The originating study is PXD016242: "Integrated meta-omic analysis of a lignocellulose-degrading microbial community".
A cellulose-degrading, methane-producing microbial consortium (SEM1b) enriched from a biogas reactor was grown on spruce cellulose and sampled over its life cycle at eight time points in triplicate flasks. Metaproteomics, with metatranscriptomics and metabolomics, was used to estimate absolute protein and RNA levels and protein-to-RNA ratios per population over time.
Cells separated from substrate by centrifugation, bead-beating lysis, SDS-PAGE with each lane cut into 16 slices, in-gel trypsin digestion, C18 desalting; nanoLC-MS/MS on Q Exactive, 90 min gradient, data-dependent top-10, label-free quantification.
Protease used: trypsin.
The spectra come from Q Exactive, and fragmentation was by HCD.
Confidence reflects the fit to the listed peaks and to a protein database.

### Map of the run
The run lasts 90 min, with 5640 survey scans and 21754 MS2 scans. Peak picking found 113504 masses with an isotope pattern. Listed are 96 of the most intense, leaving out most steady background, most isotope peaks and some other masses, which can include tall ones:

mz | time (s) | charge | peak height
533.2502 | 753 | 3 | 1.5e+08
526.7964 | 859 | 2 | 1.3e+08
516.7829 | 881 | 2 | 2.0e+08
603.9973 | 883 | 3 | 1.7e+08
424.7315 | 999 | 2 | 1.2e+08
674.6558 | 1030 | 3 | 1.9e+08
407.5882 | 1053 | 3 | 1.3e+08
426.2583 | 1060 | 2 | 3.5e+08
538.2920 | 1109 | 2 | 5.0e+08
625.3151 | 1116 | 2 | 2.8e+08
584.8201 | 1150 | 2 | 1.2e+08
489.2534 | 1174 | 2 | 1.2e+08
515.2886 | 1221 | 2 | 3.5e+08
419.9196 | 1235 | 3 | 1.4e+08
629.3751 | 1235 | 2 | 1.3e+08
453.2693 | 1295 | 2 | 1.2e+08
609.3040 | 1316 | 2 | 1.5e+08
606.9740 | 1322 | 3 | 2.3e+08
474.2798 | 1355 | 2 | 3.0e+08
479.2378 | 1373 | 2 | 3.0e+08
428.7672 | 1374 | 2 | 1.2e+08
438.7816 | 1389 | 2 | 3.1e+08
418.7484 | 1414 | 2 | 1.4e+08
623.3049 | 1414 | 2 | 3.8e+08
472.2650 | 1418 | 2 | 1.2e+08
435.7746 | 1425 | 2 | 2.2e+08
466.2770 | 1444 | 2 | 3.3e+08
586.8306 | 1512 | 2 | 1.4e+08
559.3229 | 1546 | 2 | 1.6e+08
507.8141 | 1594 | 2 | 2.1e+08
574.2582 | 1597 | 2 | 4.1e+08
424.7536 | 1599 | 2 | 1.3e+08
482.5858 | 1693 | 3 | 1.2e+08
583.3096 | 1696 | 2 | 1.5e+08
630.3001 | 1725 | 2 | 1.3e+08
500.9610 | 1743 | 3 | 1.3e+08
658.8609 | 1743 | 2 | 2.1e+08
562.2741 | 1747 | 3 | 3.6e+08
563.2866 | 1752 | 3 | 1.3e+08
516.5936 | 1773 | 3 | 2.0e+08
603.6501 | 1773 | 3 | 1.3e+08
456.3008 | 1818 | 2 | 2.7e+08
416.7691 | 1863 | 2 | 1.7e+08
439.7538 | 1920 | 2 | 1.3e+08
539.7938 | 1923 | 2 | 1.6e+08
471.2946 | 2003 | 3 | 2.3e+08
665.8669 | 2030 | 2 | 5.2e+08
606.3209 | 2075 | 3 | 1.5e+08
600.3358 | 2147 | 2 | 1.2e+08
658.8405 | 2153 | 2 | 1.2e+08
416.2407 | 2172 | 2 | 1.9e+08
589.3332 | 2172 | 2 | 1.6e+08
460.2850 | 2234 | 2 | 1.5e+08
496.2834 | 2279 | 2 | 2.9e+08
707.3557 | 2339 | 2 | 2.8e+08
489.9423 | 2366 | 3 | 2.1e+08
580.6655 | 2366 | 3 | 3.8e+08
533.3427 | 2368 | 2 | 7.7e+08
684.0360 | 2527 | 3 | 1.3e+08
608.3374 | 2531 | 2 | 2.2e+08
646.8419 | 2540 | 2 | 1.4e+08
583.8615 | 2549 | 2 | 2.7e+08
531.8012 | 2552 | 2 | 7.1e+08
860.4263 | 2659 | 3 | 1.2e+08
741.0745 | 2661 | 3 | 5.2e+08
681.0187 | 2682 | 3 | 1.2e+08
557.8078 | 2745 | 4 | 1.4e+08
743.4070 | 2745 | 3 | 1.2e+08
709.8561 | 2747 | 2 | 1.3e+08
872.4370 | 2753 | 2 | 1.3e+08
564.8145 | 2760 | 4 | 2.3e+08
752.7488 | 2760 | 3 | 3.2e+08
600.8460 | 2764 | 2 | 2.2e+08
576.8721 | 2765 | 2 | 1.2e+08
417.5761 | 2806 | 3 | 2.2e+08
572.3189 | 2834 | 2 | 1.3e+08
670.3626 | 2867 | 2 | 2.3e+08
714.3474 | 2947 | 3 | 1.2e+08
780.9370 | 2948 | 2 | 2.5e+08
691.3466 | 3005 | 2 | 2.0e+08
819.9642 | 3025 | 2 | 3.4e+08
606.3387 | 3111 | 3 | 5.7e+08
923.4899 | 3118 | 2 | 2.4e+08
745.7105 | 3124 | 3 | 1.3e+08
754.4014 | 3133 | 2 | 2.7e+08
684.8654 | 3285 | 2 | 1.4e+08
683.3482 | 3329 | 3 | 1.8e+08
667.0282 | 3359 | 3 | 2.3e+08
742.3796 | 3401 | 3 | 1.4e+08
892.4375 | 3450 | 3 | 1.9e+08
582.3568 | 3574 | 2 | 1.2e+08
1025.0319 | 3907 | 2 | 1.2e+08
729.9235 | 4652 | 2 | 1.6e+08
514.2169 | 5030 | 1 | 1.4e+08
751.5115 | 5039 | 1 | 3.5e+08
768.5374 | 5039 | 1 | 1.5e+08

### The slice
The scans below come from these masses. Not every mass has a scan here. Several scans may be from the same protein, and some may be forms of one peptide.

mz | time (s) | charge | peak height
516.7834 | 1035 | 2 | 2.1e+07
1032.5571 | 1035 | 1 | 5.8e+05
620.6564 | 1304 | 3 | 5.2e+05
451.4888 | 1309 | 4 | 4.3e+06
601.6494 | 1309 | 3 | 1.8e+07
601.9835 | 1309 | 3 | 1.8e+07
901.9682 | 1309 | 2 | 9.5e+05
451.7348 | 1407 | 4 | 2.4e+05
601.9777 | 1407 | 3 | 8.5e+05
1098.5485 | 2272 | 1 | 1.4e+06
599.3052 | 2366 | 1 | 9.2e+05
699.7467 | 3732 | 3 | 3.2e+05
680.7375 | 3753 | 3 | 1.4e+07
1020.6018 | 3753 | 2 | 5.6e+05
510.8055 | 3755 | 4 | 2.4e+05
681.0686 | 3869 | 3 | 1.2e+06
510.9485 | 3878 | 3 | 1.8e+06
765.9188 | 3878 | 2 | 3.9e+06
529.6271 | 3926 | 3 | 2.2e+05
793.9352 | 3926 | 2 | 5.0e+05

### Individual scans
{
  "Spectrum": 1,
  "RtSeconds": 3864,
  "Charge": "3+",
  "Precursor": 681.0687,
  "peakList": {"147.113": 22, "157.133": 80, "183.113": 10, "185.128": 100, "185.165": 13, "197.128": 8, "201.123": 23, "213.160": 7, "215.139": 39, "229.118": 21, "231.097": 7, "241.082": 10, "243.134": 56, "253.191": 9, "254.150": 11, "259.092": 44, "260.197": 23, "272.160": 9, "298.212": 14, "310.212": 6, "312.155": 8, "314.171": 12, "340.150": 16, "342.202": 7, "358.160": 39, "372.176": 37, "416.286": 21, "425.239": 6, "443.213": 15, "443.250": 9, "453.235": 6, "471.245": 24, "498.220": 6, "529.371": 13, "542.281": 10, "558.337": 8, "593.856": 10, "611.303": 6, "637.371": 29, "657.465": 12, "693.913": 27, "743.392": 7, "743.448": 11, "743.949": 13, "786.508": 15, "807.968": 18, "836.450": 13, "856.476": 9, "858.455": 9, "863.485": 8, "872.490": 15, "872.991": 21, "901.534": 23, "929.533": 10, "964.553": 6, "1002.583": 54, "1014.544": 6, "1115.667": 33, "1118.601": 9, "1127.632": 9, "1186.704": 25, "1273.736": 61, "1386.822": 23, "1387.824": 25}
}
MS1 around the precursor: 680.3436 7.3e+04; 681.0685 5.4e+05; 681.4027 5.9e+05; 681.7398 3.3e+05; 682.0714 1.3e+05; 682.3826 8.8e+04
What each peak is:
y(1)	147.11
y(2)	260.20
y(4)	416.29
y(5)	529.37
y(6)	657.47
y(7)	786.51
y(8)	901.53
y(9)	1002.58
y(10)	1115.67
y(10)^2	558.34
y(11)	1186.70
y(11)^2	593.86
y(12)	1273.74
y(12)^2	637.37
y(13)	1386.82
y(13)^2	693.91
y(14)^2	743.45
y(15)^2	807.97
y(16)^2	872.49
y(18)^2	964.55
b(2)	185.13
b(3)	298.21
y(16)-H2O^2	863.49
a(2)	157.13
internal-IS-H2O	183.11
internal-VI-CO	185.17
internal-LT-H2O	197.13
internal-IS	201.12
internal-VI	213.16
internal-LT	215.14
internal-EV	229.12
internal-Q(+0.98)E-CO	231.10
internal-Q(+0.98)E-H2O	241.08
internal-IQ(+0.98)	243.13
internal-ISA-H2O	254.15
internal-Q(+0.98)E	259.09
internal-ISA	272.16
internal-AIQ(+0.98)	314.17
internal-Q(+0.98)EV-H2O	340.15
internal-EVI	342.20
internal-Q(+0.98)EV	358.16
internal-IQ(+0.98)E	372.18
internal-AIQ(+0.98)E	443.21
internal-IQ(+0.98)EV	471.25
y(14)^2 isotope	743.95
y(16)^2 isotope	872.99
y(13) isotope	1387.82
Peptide call: LAIQ(+0.98)EVISALTDEKIGVIK [98%]

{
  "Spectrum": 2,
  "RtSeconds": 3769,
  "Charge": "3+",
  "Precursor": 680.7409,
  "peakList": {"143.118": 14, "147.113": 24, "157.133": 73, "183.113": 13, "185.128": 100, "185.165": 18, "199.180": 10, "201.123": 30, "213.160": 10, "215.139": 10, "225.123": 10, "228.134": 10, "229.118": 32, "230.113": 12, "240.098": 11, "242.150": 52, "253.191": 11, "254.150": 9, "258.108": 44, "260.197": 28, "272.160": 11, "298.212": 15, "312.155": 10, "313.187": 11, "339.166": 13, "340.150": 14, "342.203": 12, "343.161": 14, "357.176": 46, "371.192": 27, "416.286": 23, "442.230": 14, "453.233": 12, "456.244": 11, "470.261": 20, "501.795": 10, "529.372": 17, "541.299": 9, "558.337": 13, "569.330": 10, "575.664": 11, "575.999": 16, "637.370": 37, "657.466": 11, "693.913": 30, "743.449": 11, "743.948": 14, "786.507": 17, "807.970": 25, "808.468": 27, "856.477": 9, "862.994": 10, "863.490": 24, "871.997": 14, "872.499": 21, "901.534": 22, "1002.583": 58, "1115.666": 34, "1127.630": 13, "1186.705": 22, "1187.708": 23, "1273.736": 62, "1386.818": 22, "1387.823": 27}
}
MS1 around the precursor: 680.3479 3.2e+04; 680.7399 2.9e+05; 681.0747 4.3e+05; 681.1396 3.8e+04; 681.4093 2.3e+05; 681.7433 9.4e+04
Compared with scan 1, the neutral mass is about 0.98 Da lighter. The peaks in common include scan 1's y(10)^2, y(11), y(12), y(12)^2, y(13), y(13)^2, y(14)^2 and y(15)^2. Shifted by that mass, divided by the ion's charge: scan 1's y(16)^2 to 872.00.
What each peak is:
y(1)	147.11
y(2)	260.20
y(4)	416.29
y(5)	529.37
y(6)	657.47
y(7)	786.51
y(8)	901.53
y(9)	1002.58
y(9)^2	501.80
y(10)	1115.67
y(10)^2	558.34
y(11)	1186.71
y(12)	1273.74
y(12)^2	637.37
y(13)	1386.82
y(13)^2	693.91
y(14)^2	743.45
y(15)^2	807.97
y(16)^2	872.00
b(2)	185.13
b(3)	298.21
y(16)-H2O^2	862.99
y(16)-NH3^2	863.49
a(2)	157.13
internal-IS-H2O	183.11
internal-VI-CO	185.17
internal-IS	201.12
internal-VI	213.16
internal-LT	215.14
internal-EV	229.12
internal-QE-CO	230.11
internal-QE-H2O	240.10
internal-IQ	242.15
internal-ISA-H2O	254.15
internal-QE	258.11
internal-ISA	272.16
internal-AIQ	313.19
internal-QEV-H2O	339.17
internal-EVI	342.20
internal-QEV	357.18
internal-IQE	371.19
internal-AIQE	442.23
internal-IQEV	470.26
y(14)^2 isotope	743.95
y(15)^2 isotope	808.47
y(16)^2 isotope	872.50
y(11) isotope	1187.71
y(13) isotope	1387.82
Peptide call: LAIQEVISALTDEKIGVIK [99%]

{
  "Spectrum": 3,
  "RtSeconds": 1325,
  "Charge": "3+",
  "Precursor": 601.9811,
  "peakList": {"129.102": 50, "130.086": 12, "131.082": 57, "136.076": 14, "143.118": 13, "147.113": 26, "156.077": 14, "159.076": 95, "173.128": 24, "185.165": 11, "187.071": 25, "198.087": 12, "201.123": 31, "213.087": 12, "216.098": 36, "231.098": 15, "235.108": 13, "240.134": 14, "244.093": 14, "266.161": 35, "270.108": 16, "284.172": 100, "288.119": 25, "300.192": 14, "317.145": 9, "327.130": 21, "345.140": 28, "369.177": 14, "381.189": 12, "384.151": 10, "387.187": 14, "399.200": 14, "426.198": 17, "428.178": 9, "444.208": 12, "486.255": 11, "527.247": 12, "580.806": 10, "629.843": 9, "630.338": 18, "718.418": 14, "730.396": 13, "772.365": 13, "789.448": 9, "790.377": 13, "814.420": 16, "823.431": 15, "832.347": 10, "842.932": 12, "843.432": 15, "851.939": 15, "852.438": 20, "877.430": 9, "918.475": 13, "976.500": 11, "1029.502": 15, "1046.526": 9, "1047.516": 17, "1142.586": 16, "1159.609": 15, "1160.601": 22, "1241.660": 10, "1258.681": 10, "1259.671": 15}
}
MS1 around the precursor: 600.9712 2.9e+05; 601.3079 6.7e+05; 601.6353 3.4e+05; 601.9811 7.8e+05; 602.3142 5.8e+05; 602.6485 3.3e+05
What each peak is:
y(1)	147.11
y(2)	284.17
y(3)	399.20
y(6)	790.38
y(7)	918.48
y(8)	1047.52
y(9)	1160.60
y(9)^2	580.81
y(10)	1259.67
y(10)^2	630.34
y(12)^2	730.40
y(14)^2	823.43
y(15)^2	851.94
b(2)	159.08
b(3)	216.10
b(4)	345.14
y(1)-H2O	129.10
y(1)-NH3	130.09
y(2)-H2O	266.16
y(3)-H2O	381.19
y(6)-H2O	772.37
y(8)-H2O	1029.50
y(9)-H2O	1142.59
y(10)-H2O	1241.66
y(14)-H2O^2	814.42
y(15)-H2O^2	842.93
y(15)-NH3^2	843.43
b(3)-H2O	198.09
b(4)-H2O	327.13
b(5)-H2O	428.18
b(6)-H2O	527.25
a(2)	131.08
a(4)	317.15
internal-TV-CO	173.13
internal-GE	187.07
internal-TV	201.12
internal-ET-H2O	213.09
internal-ET	231.10
internal-GGE	244.09
internal-GET-H2O	270.11
internal-GET	288.12
internal-TVV	300.19
internal-GETV	387.19
internal-IEKD	486.26
imm(Y)	136.08
y(15)^2 isotope	852.44
Peptide call: TGGETVVIEKDLYN(+0.98)HK [90%]

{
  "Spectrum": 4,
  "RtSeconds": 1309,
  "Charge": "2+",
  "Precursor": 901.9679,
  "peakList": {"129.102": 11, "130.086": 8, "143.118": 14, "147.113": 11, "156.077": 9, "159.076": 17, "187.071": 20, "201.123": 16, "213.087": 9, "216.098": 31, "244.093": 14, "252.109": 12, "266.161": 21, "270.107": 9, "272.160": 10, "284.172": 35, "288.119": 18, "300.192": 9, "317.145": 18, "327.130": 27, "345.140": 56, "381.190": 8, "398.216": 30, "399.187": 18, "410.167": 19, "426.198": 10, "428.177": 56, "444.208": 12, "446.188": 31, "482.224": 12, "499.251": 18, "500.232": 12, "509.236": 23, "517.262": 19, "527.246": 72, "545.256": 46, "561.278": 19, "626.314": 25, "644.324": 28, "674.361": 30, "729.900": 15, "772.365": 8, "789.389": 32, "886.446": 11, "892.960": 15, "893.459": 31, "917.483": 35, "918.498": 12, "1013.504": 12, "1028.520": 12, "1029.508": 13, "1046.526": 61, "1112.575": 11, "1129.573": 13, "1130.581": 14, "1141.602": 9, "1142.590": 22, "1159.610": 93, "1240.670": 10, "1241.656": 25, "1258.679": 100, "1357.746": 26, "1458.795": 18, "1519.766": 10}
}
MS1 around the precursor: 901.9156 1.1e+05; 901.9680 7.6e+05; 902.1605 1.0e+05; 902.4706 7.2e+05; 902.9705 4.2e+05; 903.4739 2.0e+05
Relative to scan 3, this peptide measures about 1.00 Da lighter. The peaks in common include scan 3's b(2), b(3), b(4), y(1) and y(2). Shifted by that mass: scan 3's y(6) to 789.39, y(7) to 917.48, y(8) to 1046.53, y(9) to 1159.61, y(10) to 1258.68.
What each peak is:
y(1)	147.11
y(2)	284.17
y(3)	398.22
y(4)	561.28
y(5)	674.36
y(6)	789.39
y(7)	917.48
y(8)	1046.53
y(9)	1159.61
y(10)	1258.68
y(11)	1357.75
y(12)	1458.80
y(12)^2	729.90
b(2)	159.08
b(3)	216.10
b(4)	345.14
b(5)	446.19
b(6)	545.26
b(7)	644.32
b(9)	886.45
b(11)	1129.57
b(14)	1519.77
y(1)-H2O	129.10
y(1)-NH3	130.09
y(2)-H2O	266.16
y(3)-NH3	381.19
y(6)-NH3	772.37
y(8)-H2O	1028.52
y(8)-NH3	1029.51
y(9)-H2O	1141.60
y(9)-NH3	1142.59
y(10)-H2O	1240.67
y(10)-NH3	1241.66
b(4)-H2O	327.13
b(5)-H2O	428.18
b(6)-H2O	527.25
b(7)-H2O	626.31
a(4)	317.15
a(6)	517.26
precursor-H2O^2	892.96
precursor-NH3^2	893.46
internal-GE	187.07
internal-TV	201.12
internal-GGE	244.09
internal-NH	252.11
internal-GET-H2O	270.11
internal-GET	288.12
internal-TVV	300.19
b(11) isotope	1130.58
Peptide call: TGGETVVIEKDLYNHK [99%]

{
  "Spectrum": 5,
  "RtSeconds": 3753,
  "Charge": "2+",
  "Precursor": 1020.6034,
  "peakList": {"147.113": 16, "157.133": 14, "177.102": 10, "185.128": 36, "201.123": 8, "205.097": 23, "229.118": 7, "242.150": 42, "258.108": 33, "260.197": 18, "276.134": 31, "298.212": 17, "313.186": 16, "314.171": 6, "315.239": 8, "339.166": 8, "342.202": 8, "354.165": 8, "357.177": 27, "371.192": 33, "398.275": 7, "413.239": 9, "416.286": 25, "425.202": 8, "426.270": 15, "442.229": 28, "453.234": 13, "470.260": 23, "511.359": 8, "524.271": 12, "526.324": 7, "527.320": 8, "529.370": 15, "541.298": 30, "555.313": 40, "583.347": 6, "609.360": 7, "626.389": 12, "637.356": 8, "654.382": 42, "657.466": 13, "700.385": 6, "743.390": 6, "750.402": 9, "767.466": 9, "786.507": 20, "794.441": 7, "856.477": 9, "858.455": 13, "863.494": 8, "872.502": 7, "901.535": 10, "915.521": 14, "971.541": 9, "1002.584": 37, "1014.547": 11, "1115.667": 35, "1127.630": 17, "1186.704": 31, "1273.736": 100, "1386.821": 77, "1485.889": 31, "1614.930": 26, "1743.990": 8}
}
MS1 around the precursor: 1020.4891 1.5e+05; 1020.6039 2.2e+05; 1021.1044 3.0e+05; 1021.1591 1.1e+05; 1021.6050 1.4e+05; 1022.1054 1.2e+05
The same neutral mass as scan 2, in a different charge state and at about the same time. Shared peaks include that scan's y(6), y(7), y(8), y(9), y(10), y(11), y(12) and y(13).
What each peak is:
y(1)	147.11
y(2)	260.20
y(4)	416.29
y(5)	529.37
y(6)	657.47
y(7)	786.51
y(8)	901.54
y(9)	1002.58
y(10)	1115.67
y(11)	1186.70
y(12)	1273.74
y(13)	1386.82
y(14)	1485.89
y(15)	1614.93
b(2)	185.13
b(3)	298.21
b(4)	426.27
b(5)	555.31
b(6)	654.38
b(7)	767.47
y(4)-H2O	398.28
b(6)-NH3	637.36
a(2)	157.13
a(5)	527.32
a(6)	626.39
internal-IS	201.12
internal-EV	229.12
internal-IQ	242.15
internal-QE	258.11
internal-AIQ	313.19
internal-QEV-H2O	339.17
internal-EVI	342.20
internal-QEV	357.18
internal-IQE	371.19
internal-AIQE	442.23
internal-IQEV	470.26
Peptide call: LAIQEVISALTDEKIGVIK [99%]

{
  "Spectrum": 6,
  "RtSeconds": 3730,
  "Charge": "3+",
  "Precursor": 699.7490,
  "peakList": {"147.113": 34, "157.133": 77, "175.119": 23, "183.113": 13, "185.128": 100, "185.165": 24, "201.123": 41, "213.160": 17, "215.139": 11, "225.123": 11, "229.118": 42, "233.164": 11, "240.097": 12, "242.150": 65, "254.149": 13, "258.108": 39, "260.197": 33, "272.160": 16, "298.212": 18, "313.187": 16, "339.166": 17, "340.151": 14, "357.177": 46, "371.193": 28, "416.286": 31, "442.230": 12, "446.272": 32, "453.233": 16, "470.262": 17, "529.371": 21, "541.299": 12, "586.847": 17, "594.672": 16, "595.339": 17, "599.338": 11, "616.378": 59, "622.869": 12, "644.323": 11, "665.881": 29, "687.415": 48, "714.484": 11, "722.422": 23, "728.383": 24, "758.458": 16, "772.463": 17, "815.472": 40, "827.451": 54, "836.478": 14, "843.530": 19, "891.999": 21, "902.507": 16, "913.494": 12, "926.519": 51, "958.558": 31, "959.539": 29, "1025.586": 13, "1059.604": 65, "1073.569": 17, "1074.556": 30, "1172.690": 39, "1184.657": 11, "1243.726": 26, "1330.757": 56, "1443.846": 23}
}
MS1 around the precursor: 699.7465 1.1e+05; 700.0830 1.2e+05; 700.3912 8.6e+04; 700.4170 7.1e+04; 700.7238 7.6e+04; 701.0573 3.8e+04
Compared with scan 2, this peptide measures about 57.02 Da heavier. The peaks in common include that scan's b(2), b(3), y(1), y(2), y(4) and y(5). Shifted by that mass: that scan's y(6) to 714.48, y(7) to 843.53, y(8) to 958.56, y(9) to 1059.60, y(10) to 1172.69.
What each peak is:
y(1)	147.11
y(2)	260.20
y(4)	416.29
y(5)	529.37
y(6)	714.48
y(7)	843.53
y(8)	958.56
y(9)	1059.60
y(10)	1172.69
y(10)^2	586.85
y(11)	1243.73
y(12)	1330.76
y(12)^2	665.88
y(13)	1443.85
y(13)^2	722.42
y(15)^2	836.48
b(2)	185.13
b(3)	298.21
y(16)-NH3^2	892.00
a(2)	157.13
internal-ISA-H2O	254.15
internal-ISA	272.16
internal-AIQ	313.19
internal-QEV-H2O	339.17
internal-QEV	357.18
internal-IQE	371.19
internal-AIQE	442.23
internal-IQEV	470.26
Peptide call: LAIQEVISALTDEK(+57.02)IGVIK [90%]

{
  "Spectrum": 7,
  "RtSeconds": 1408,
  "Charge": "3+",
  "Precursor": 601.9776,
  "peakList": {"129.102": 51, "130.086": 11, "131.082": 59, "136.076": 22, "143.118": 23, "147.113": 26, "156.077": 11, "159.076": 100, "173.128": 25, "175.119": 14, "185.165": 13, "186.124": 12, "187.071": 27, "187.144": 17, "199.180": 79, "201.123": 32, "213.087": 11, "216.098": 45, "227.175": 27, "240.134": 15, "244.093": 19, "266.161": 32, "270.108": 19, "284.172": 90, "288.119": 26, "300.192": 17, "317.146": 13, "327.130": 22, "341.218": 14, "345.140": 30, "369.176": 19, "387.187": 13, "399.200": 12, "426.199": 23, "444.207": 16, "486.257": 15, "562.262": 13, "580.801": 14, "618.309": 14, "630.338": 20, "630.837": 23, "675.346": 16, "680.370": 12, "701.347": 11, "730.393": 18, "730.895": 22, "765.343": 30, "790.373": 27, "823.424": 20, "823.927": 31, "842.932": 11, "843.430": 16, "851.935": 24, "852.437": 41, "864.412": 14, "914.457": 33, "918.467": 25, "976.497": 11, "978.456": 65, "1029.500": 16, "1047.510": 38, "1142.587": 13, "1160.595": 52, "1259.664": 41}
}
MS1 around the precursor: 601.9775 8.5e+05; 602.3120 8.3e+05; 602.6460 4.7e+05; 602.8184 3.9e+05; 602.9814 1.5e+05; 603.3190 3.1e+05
Same precursor as scan 3. Shared peaks include that scan's y(8), y(9), y(9)^2, y(10), y(10)^2, y(12)^2, y(14)^2 and y(15)^2.
What each peak is:
y(1)	147.11
y(2)	284.17
y(3)	399.20
y(4)	562.26
y(5)	675.35
y(6)	790.37
y(7)	918.47
y(8)	1047.51
y(9)	1160.60
y(9)^2	580.80
y(10)	1259.66
y(10)^2	630.34
y(12)^2	730.39
y(14)^2	823.42
y(15)^2	851.94
b(2)	159.08
b(3)	216.10
b(4)	345.14
y(1)-H2O	129.10
y(1)-NH3	130.09
y(2)-H2O	266.16
y(8)-H2O	1029.50
y(9)-H2O	1142.59
y(15)-H2O^2	842.93
y(15)-NH3^2	843.43
b(4)-H2O	327.13
a(2)	131.08
a(4)	317.15
internal-TV-CO	173.13
internal-GE	187.07
internal-TV	201.12
internal-GGE	244.09
internal-GET-H2O	270.11
internal-GET	288.12
internal-TVV	300.19
internal-GETV	387.19
internal-IEKD	486.26
imm(Y)	136.08
y(10)^2 isotope	630.84
y(12)^2 isotope	730.90
y(14)^2 isotope	823.93
y(15)^2 isotope	852.44
Peptide call: TGGETVVIEKDLYN(+0.98)HK [99%]

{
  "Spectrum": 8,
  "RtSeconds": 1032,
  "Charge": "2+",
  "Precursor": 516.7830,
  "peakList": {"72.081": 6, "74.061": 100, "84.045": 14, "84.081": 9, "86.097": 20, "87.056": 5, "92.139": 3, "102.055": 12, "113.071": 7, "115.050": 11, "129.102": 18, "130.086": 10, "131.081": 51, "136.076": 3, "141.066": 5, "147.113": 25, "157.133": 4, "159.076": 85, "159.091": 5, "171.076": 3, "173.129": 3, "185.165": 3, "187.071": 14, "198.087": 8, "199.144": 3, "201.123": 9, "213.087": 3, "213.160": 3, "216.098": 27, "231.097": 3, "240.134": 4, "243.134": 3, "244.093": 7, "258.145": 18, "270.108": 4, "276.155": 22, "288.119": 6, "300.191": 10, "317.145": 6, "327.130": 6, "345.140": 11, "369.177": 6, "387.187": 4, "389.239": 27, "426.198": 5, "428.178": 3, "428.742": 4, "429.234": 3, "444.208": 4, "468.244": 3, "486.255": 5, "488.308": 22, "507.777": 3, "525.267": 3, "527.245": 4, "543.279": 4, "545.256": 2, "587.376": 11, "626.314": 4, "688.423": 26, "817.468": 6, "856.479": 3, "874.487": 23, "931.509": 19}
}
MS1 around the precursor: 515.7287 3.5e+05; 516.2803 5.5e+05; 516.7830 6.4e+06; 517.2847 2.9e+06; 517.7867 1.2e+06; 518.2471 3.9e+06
Compared with scan 4, this peptide measures about 770.37 Da lighter. The peaks in common include that scan's b(2), b(3), b(4), b(6) and y(1). Shifted by that mass: that scan's y(8) to 276.16 (y(2) here), y(9) to 389.24 (y(3) here), y(10) to 488.31 (y(4) here), y(11) to 587.38 (y(5) here), y(12) to 688.42 (y(6) here).
What each peak is:
y(1)	147.11
y(2)	276.16
y(3)	389.24
y(4)	488.31
y(5)	587.38
y(6)	688.42
y(7)	817.47
y(8)	874.49
y(9)	931.51
b(2)	159.08
b(3)	216.10
b(4)	345.14
b(6)	545.26
y(1)-H2O	129.10
y(1)-NH3	130.09
y(2)-H2O	258.15
y(8)-H2O	856.48
y(8)-H2O^2	428.74
y(8)-NH3^2	429.23
b(2)-H2O	141.07
b(3)-H2O	198.09
b(4)-H2O	327.13
b(5)-H2O	428.18
b(6)-H2O	527.25
b(7)-H2O	626.31
a(1)	74.06
a(2)	131.08
a(4)	317.15
precursor-H2O^2	507.78
internal-GG-CO	87.06
internal-GG	115.05
internal-TV-CO	173.13
internal-VI-CO	185.17
internal-GE	187.07
internal-VV	199.14
internal-TV	201.12
internal-ET-H2O	213.09
internal-VI	213.16
internal-ET	231.10
internal-IE	243.13
internal-GGE	244.09
internal-GET-H2O	270.11
internal-GET	288.12
internal-TVV	300.19
internal-GETV	387.19
imm(V)	72.08
imm(E-H2O)	84.05
imm(K-NH3)	84.08
imm(L/I)	86.10
imm(E)	102.06
Peptide call: TGGETVVIEK [99%]

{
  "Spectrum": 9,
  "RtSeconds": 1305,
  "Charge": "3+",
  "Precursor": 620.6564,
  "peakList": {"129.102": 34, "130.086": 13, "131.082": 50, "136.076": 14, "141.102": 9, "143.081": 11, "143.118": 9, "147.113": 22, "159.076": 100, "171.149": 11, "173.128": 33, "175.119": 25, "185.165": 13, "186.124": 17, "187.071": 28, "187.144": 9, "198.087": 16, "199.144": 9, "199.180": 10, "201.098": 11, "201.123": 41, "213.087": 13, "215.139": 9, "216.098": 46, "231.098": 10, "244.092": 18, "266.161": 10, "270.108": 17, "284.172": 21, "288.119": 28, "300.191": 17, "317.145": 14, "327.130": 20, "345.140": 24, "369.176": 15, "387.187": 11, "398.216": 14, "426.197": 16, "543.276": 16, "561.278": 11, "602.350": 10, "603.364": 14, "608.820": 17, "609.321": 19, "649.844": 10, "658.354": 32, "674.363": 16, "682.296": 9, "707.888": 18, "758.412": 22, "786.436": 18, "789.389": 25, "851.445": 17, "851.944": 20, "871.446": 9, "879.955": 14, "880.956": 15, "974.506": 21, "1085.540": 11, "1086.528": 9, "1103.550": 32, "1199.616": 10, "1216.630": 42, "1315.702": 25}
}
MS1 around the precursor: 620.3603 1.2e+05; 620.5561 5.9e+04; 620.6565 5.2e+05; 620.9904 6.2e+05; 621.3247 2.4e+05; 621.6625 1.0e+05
Compared with scan 4, this peptide measures about 57.03 Da heavier. Shared peaks include scan 4's b(3), b(4), y(1), y(2), y(3), y(4), y(5) and y(6). Shifted by that mass, divided by the ion's charge: that scan's y(7) to 974.51, y(8) to 1103.55, y(9) to 1216.63, y(10) to 1315.70, y(12)^2 to 758.41.
What each peak is:
y(1)	147.11
y(2)	284.17
y(3)	398.22
y(4)	561.28
y(5)	674.36
y(6)	789.39
y(7)	974.51
y(8)	1103.55
y(9)	1216.63
y(9)^2	608.82
y(10)	1315.70
y(10)^2	658.35
y(11)^2	707.89
y(12)^2	758.41
y(14)^2	851.45
y(15)^2	879.96
b(2)	159.08
b(3)	216.10
b(4)	345.14
y(1)-H2O	129.10
y(1)-NH3	130.09
y(2)-H2O	266.16
y(8)-H2O	1085.54
y(8)-NH3	1086.53
y(8)-H2O^2	543.28
y(9)-NH3	1199.62
y(10)-NH3^2	649.84
y(15)-NH3^2	871.45
b(3)-H2O	198.09
b(4)-H2O	327.13
a(2)	131.08
a(4)	317.15
internal-VV-CO	171.15
internal-TV-CO	173.13
internal-GE	187.07
internal-VV	199.14
internal-TV	201.12
internal-ET-H2O	213.09
internal-ET	231.10
internal-GGE	244.09
internal-GET-H2O	270.11
internal-GET	288.12
internal-TVV	300.19
internal-GETV	387.19
imm(Y)	136.08
y(9)^2 isotope	609.32
y(14)^2 isotope	851.94
Peptide call: TGGETVVIEK(+57.02)DLYNHK [75%]

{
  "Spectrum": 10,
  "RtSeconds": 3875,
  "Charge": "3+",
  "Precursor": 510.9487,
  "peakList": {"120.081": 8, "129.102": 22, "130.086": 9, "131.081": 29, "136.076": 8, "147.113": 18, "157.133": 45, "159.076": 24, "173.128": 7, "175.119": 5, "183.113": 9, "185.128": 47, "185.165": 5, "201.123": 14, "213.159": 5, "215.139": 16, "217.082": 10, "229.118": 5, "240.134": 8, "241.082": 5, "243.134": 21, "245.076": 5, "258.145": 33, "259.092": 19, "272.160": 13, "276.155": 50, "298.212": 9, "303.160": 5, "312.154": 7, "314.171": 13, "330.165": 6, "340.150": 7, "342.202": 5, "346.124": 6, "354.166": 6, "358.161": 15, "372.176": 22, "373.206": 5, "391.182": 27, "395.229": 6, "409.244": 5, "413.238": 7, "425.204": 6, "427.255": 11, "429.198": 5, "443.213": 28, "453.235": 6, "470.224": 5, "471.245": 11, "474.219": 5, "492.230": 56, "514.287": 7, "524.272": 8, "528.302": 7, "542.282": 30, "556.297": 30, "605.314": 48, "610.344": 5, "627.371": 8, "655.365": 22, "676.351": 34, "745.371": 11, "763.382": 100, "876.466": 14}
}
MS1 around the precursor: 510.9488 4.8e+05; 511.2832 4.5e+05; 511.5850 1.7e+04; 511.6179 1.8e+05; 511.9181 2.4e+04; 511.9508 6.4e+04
Compared with scan 1, the neutral mass is about 510.36 Da lighter. Recurring here: scan 1's b(2), b(3) and y(1). Shifted by that mass, divided by the ion's charge: scan 1's y(7) to 276.16 (y(2) here), y(8) to 391.18 (y(3) here), y(9) to 492.23 (y(4) here), y(10) to 605.31 (y(5) here), y(10)^2 to 303.16 (y(5)^2 here).
What each peak is:
y(1)	147.11
y(2)	276.16
y(3)	391.18
y(4)	492.23
y(5)	605.31
y(5)^2	303.16
y(6)	676.35
y(7)	763.38
y(8)	876.47
b(2)	185.13
b(3)	298.21
b(4)	427.26
b(5)	556.30
b(6)	655.37
y(1)-H2O	129.10
y(1)-NH3	130.09
y(2)-H2O	258.15
y(4)-H2O	474.22
y(6)-NH3^2	330.17
y(7)-H2O	745.37
b(4)-H2O	409.24
a(2)	157.13
a(5)	528.30
a(6)	627.37
internal-SA-CO	131.08
internal-SA	159.08
internal-IS-CO	173.13
internal-IS-H2O	183.11
internal-VI-CO	185.17
internal-IS	201.12
internal-VI	213.16
internal-LT	215.14
internal-TD	217.08
internal-EV	229.12
internal-Q(+0.98)E-H2O	241.08
internal-IQ(+0.98)	243.13
internal-DE	245.08
internal-Q(+0.98)E	259.09
internal-ISA	272.16
internal-AIQ(+0.98)	314.17
internal-Q(+0.98)EV-H2O	340.15
internal-EVI	342.20
internal-TDE	346.12
internal-IQ(+0.98)E-H2O	354.17
internal-Q(+0.98)EV	358.16
internal-IQ(+0.98)E	372.18
internal-SALT	373.21
internal-AIQ(+0.98)E	443.21
internal-IQ(+0.98)EV	471.25
Peptide call: LAIQ(+0.98)EVISALTDEK [99%]

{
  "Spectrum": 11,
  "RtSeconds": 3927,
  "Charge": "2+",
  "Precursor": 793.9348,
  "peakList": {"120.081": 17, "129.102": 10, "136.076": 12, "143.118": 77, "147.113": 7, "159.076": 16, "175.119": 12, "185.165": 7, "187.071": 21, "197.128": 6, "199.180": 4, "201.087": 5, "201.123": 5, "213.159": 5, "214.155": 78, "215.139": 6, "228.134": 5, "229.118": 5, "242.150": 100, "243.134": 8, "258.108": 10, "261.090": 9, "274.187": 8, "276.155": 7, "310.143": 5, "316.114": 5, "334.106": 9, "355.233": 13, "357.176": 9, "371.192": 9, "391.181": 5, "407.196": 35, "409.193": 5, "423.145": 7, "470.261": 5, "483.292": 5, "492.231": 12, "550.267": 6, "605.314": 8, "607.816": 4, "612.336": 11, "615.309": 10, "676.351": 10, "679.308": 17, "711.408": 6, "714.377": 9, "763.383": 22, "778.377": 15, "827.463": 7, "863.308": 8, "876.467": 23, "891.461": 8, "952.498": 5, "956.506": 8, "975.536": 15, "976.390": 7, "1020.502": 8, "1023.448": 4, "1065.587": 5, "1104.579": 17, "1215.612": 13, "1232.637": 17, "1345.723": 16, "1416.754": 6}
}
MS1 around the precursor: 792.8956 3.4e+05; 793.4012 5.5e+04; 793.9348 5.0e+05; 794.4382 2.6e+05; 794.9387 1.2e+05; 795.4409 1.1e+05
Relative to scan 10, this peptide measures about 56.03 Da heavier. The peaks in common include that scan's y(1), y(2), y(3), y(4), y(5), y(6), y(7) and y(8). Shifted by that mass: scan 10's b(4) to 483.29, b(5) to 612.34, b(6) to 711.41.
What each peak is:
y(1)	147.11
y(2)	276.16
y(3)	391.18
y(4)	492.23
y(5)	605.31
y(6)	676.35
y(7)	763.38
y(8)	876.47
y(9)	975.54
y(10)	1104.58
y(11)	1232.64
y(12)	1345.72
y(13)	1416.75
b(2)	242.15
b(3)	355.23
b(4)	483.29
b(5)	612.34
b(6)	711.41
y(1)-H2O	129.10
y(11)-NH3	1215.61
y(11)-H2O^2	607.82
a(1)	143.12
a(2)	214.16
internal-SA	159.08
internal-VI-CO	185.17
internal-LT-H2O	197.13
internal-IS	201.12
internal-VI	213.16
internal-LT	215.14
internal-EV	229.12
internal-QE	258.11
internal-QEV	357.18
internal-IQE	371.19
internal-IQEV	470.26
Peptide call: (+57.02)-LAIQEVISALTDEK [85%]

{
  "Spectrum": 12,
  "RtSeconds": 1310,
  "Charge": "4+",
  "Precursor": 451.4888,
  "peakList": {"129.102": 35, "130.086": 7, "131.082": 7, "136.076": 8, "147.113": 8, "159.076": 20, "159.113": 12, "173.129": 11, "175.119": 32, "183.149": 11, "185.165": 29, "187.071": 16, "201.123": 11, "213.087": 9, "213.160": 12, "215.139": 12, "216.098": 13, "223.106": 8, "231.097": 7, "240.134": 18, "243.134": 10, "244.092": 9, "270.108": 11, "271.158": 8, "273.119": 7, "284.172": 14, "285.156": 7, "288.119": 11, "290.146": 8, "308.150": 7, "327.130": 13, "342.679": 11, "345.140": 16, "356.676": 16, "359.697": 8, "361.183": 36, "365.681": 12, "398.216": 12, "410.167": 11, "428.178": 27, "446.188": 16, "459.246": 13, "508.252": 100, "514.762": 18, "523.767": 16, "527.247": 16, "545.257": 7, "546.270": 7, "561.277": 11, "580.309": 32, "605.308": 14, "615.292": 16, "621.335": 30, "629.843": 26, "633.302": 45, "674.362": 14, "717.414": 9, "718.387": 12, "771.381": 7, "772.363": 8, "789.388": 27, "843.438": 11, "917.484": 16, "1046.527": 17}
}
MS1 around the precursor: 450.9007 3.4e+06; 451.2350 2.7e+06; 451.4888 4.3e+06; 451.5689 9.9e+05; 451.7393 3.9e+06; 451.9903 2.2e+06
The same neutral mass as scan 4, in a different charge state and at about the same time. Recurring here: scan 4's y(1), y(2), y(3), y(4), y(5), y(6), y(7) and y(8).
What each peak is:
y(1)	147.11
y(2)	284.17
y(3)	398.22
y(4)	561.28
y(5)	674.36
y(6)	789.39
y(7)	917.48
y(7)^2	459.25
y(8)	1046.53
y(8)^2	523.77
y(9)^2	580.31
y(10)^2	629.84
b(2)	159.08
b(3)	216.10
b(4)	345.14
b(5)	446.19
b(6)	545.26
y(1)-H2O	129.10
y(1)-NH3	130.09
y(6)-H2O	771.38
y(6)-NH3	772.36
y(8)-H2O^2	514.76
y(10)-NH3^2	621.34
b(4)-H2O	327.13
b(5)-H2O	428.18
b(6)-H2O	527.25
a(2)	131.08
internal-TV-CO	173.13
internal-VI-CO	185.17
internal-GE	187.07
internal-TV	201.12
internal-ET-H2O	213.09
internal-VI	213.16
internal-IE-CO	215.14
internal-ET	231.10
internal-IE	243.13
internal-GGE	244.09
internal-GET-H2O	270.11
internal-GET	288.12
imm(Y)	136.08
Peptide call: TGGETVVIEKDLYNHK [99%]

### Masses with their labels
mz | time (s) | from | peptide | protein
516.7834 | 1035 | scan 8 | TGGETVVIEK | ackA
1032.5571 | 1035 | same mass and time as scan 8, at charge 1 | TGGETVVIEK | ackA
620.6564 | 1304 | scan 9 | TGGETVVIEK(+57.02)DLYNHK (uncertain) | ackA, if the peptide is right
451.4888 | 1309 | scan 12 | TGGETVVIEKDLYNHK | ackA
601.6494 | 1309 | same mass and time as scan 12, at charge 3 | TGGETVVIEKDLYNHK | ackA
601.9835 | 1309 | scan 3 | TGGETVVIEKDLYN(+0.98)HK | ackA
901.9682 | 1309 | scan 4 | TGGETVVIEKDLYNHK | ackA
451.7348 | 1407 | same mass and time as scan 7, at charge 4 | TGGETVVIEKDLYN(+0.98)HK | ackA
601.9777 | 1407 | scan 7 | TGGETVVIEKDLYN(+0.98)HK | ackA
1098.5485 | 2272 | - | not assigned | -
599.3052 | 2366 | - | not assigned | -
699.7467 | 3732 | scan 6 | LAIQEVISALTDEK(+57.02)IGVIK | ackA
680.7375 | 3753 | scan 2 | LAIQEVISALTDEKIGVIK | ackA
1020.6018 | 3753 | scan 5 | LAIQEVISALTDEKIGVIK | ackA
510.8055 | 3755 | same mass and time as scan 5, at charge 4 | LAIQEVISALTDEKIGVIK | ackA
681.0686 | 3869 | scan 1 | LAIQ(+0.98)EVISALTDEKIGVIK | ackA
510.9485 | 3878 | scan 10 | LAIQ(+0.98)EVISALTDEK | ackA
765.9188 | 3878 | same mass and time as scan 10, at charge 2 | LAIQ(+0.98)EVISALTDEK | ackA
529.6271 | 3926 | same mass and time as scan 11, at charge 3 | (+57.02)-LAIQEVISALTDEK | ackA
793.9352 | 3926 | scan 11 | (+57.02)-LAIQEVISALTDEK | ackA

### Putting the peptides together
- Scans 1, 2, 3, 4, 5, 6, 7, 8, 10, 11 and 12: 4 peptides of Acetate kinase (ackA, O52594, Acetivibrio thermocellus). These scans cover residues 46-80 of its 399 residues. Scan 9 may belong here too.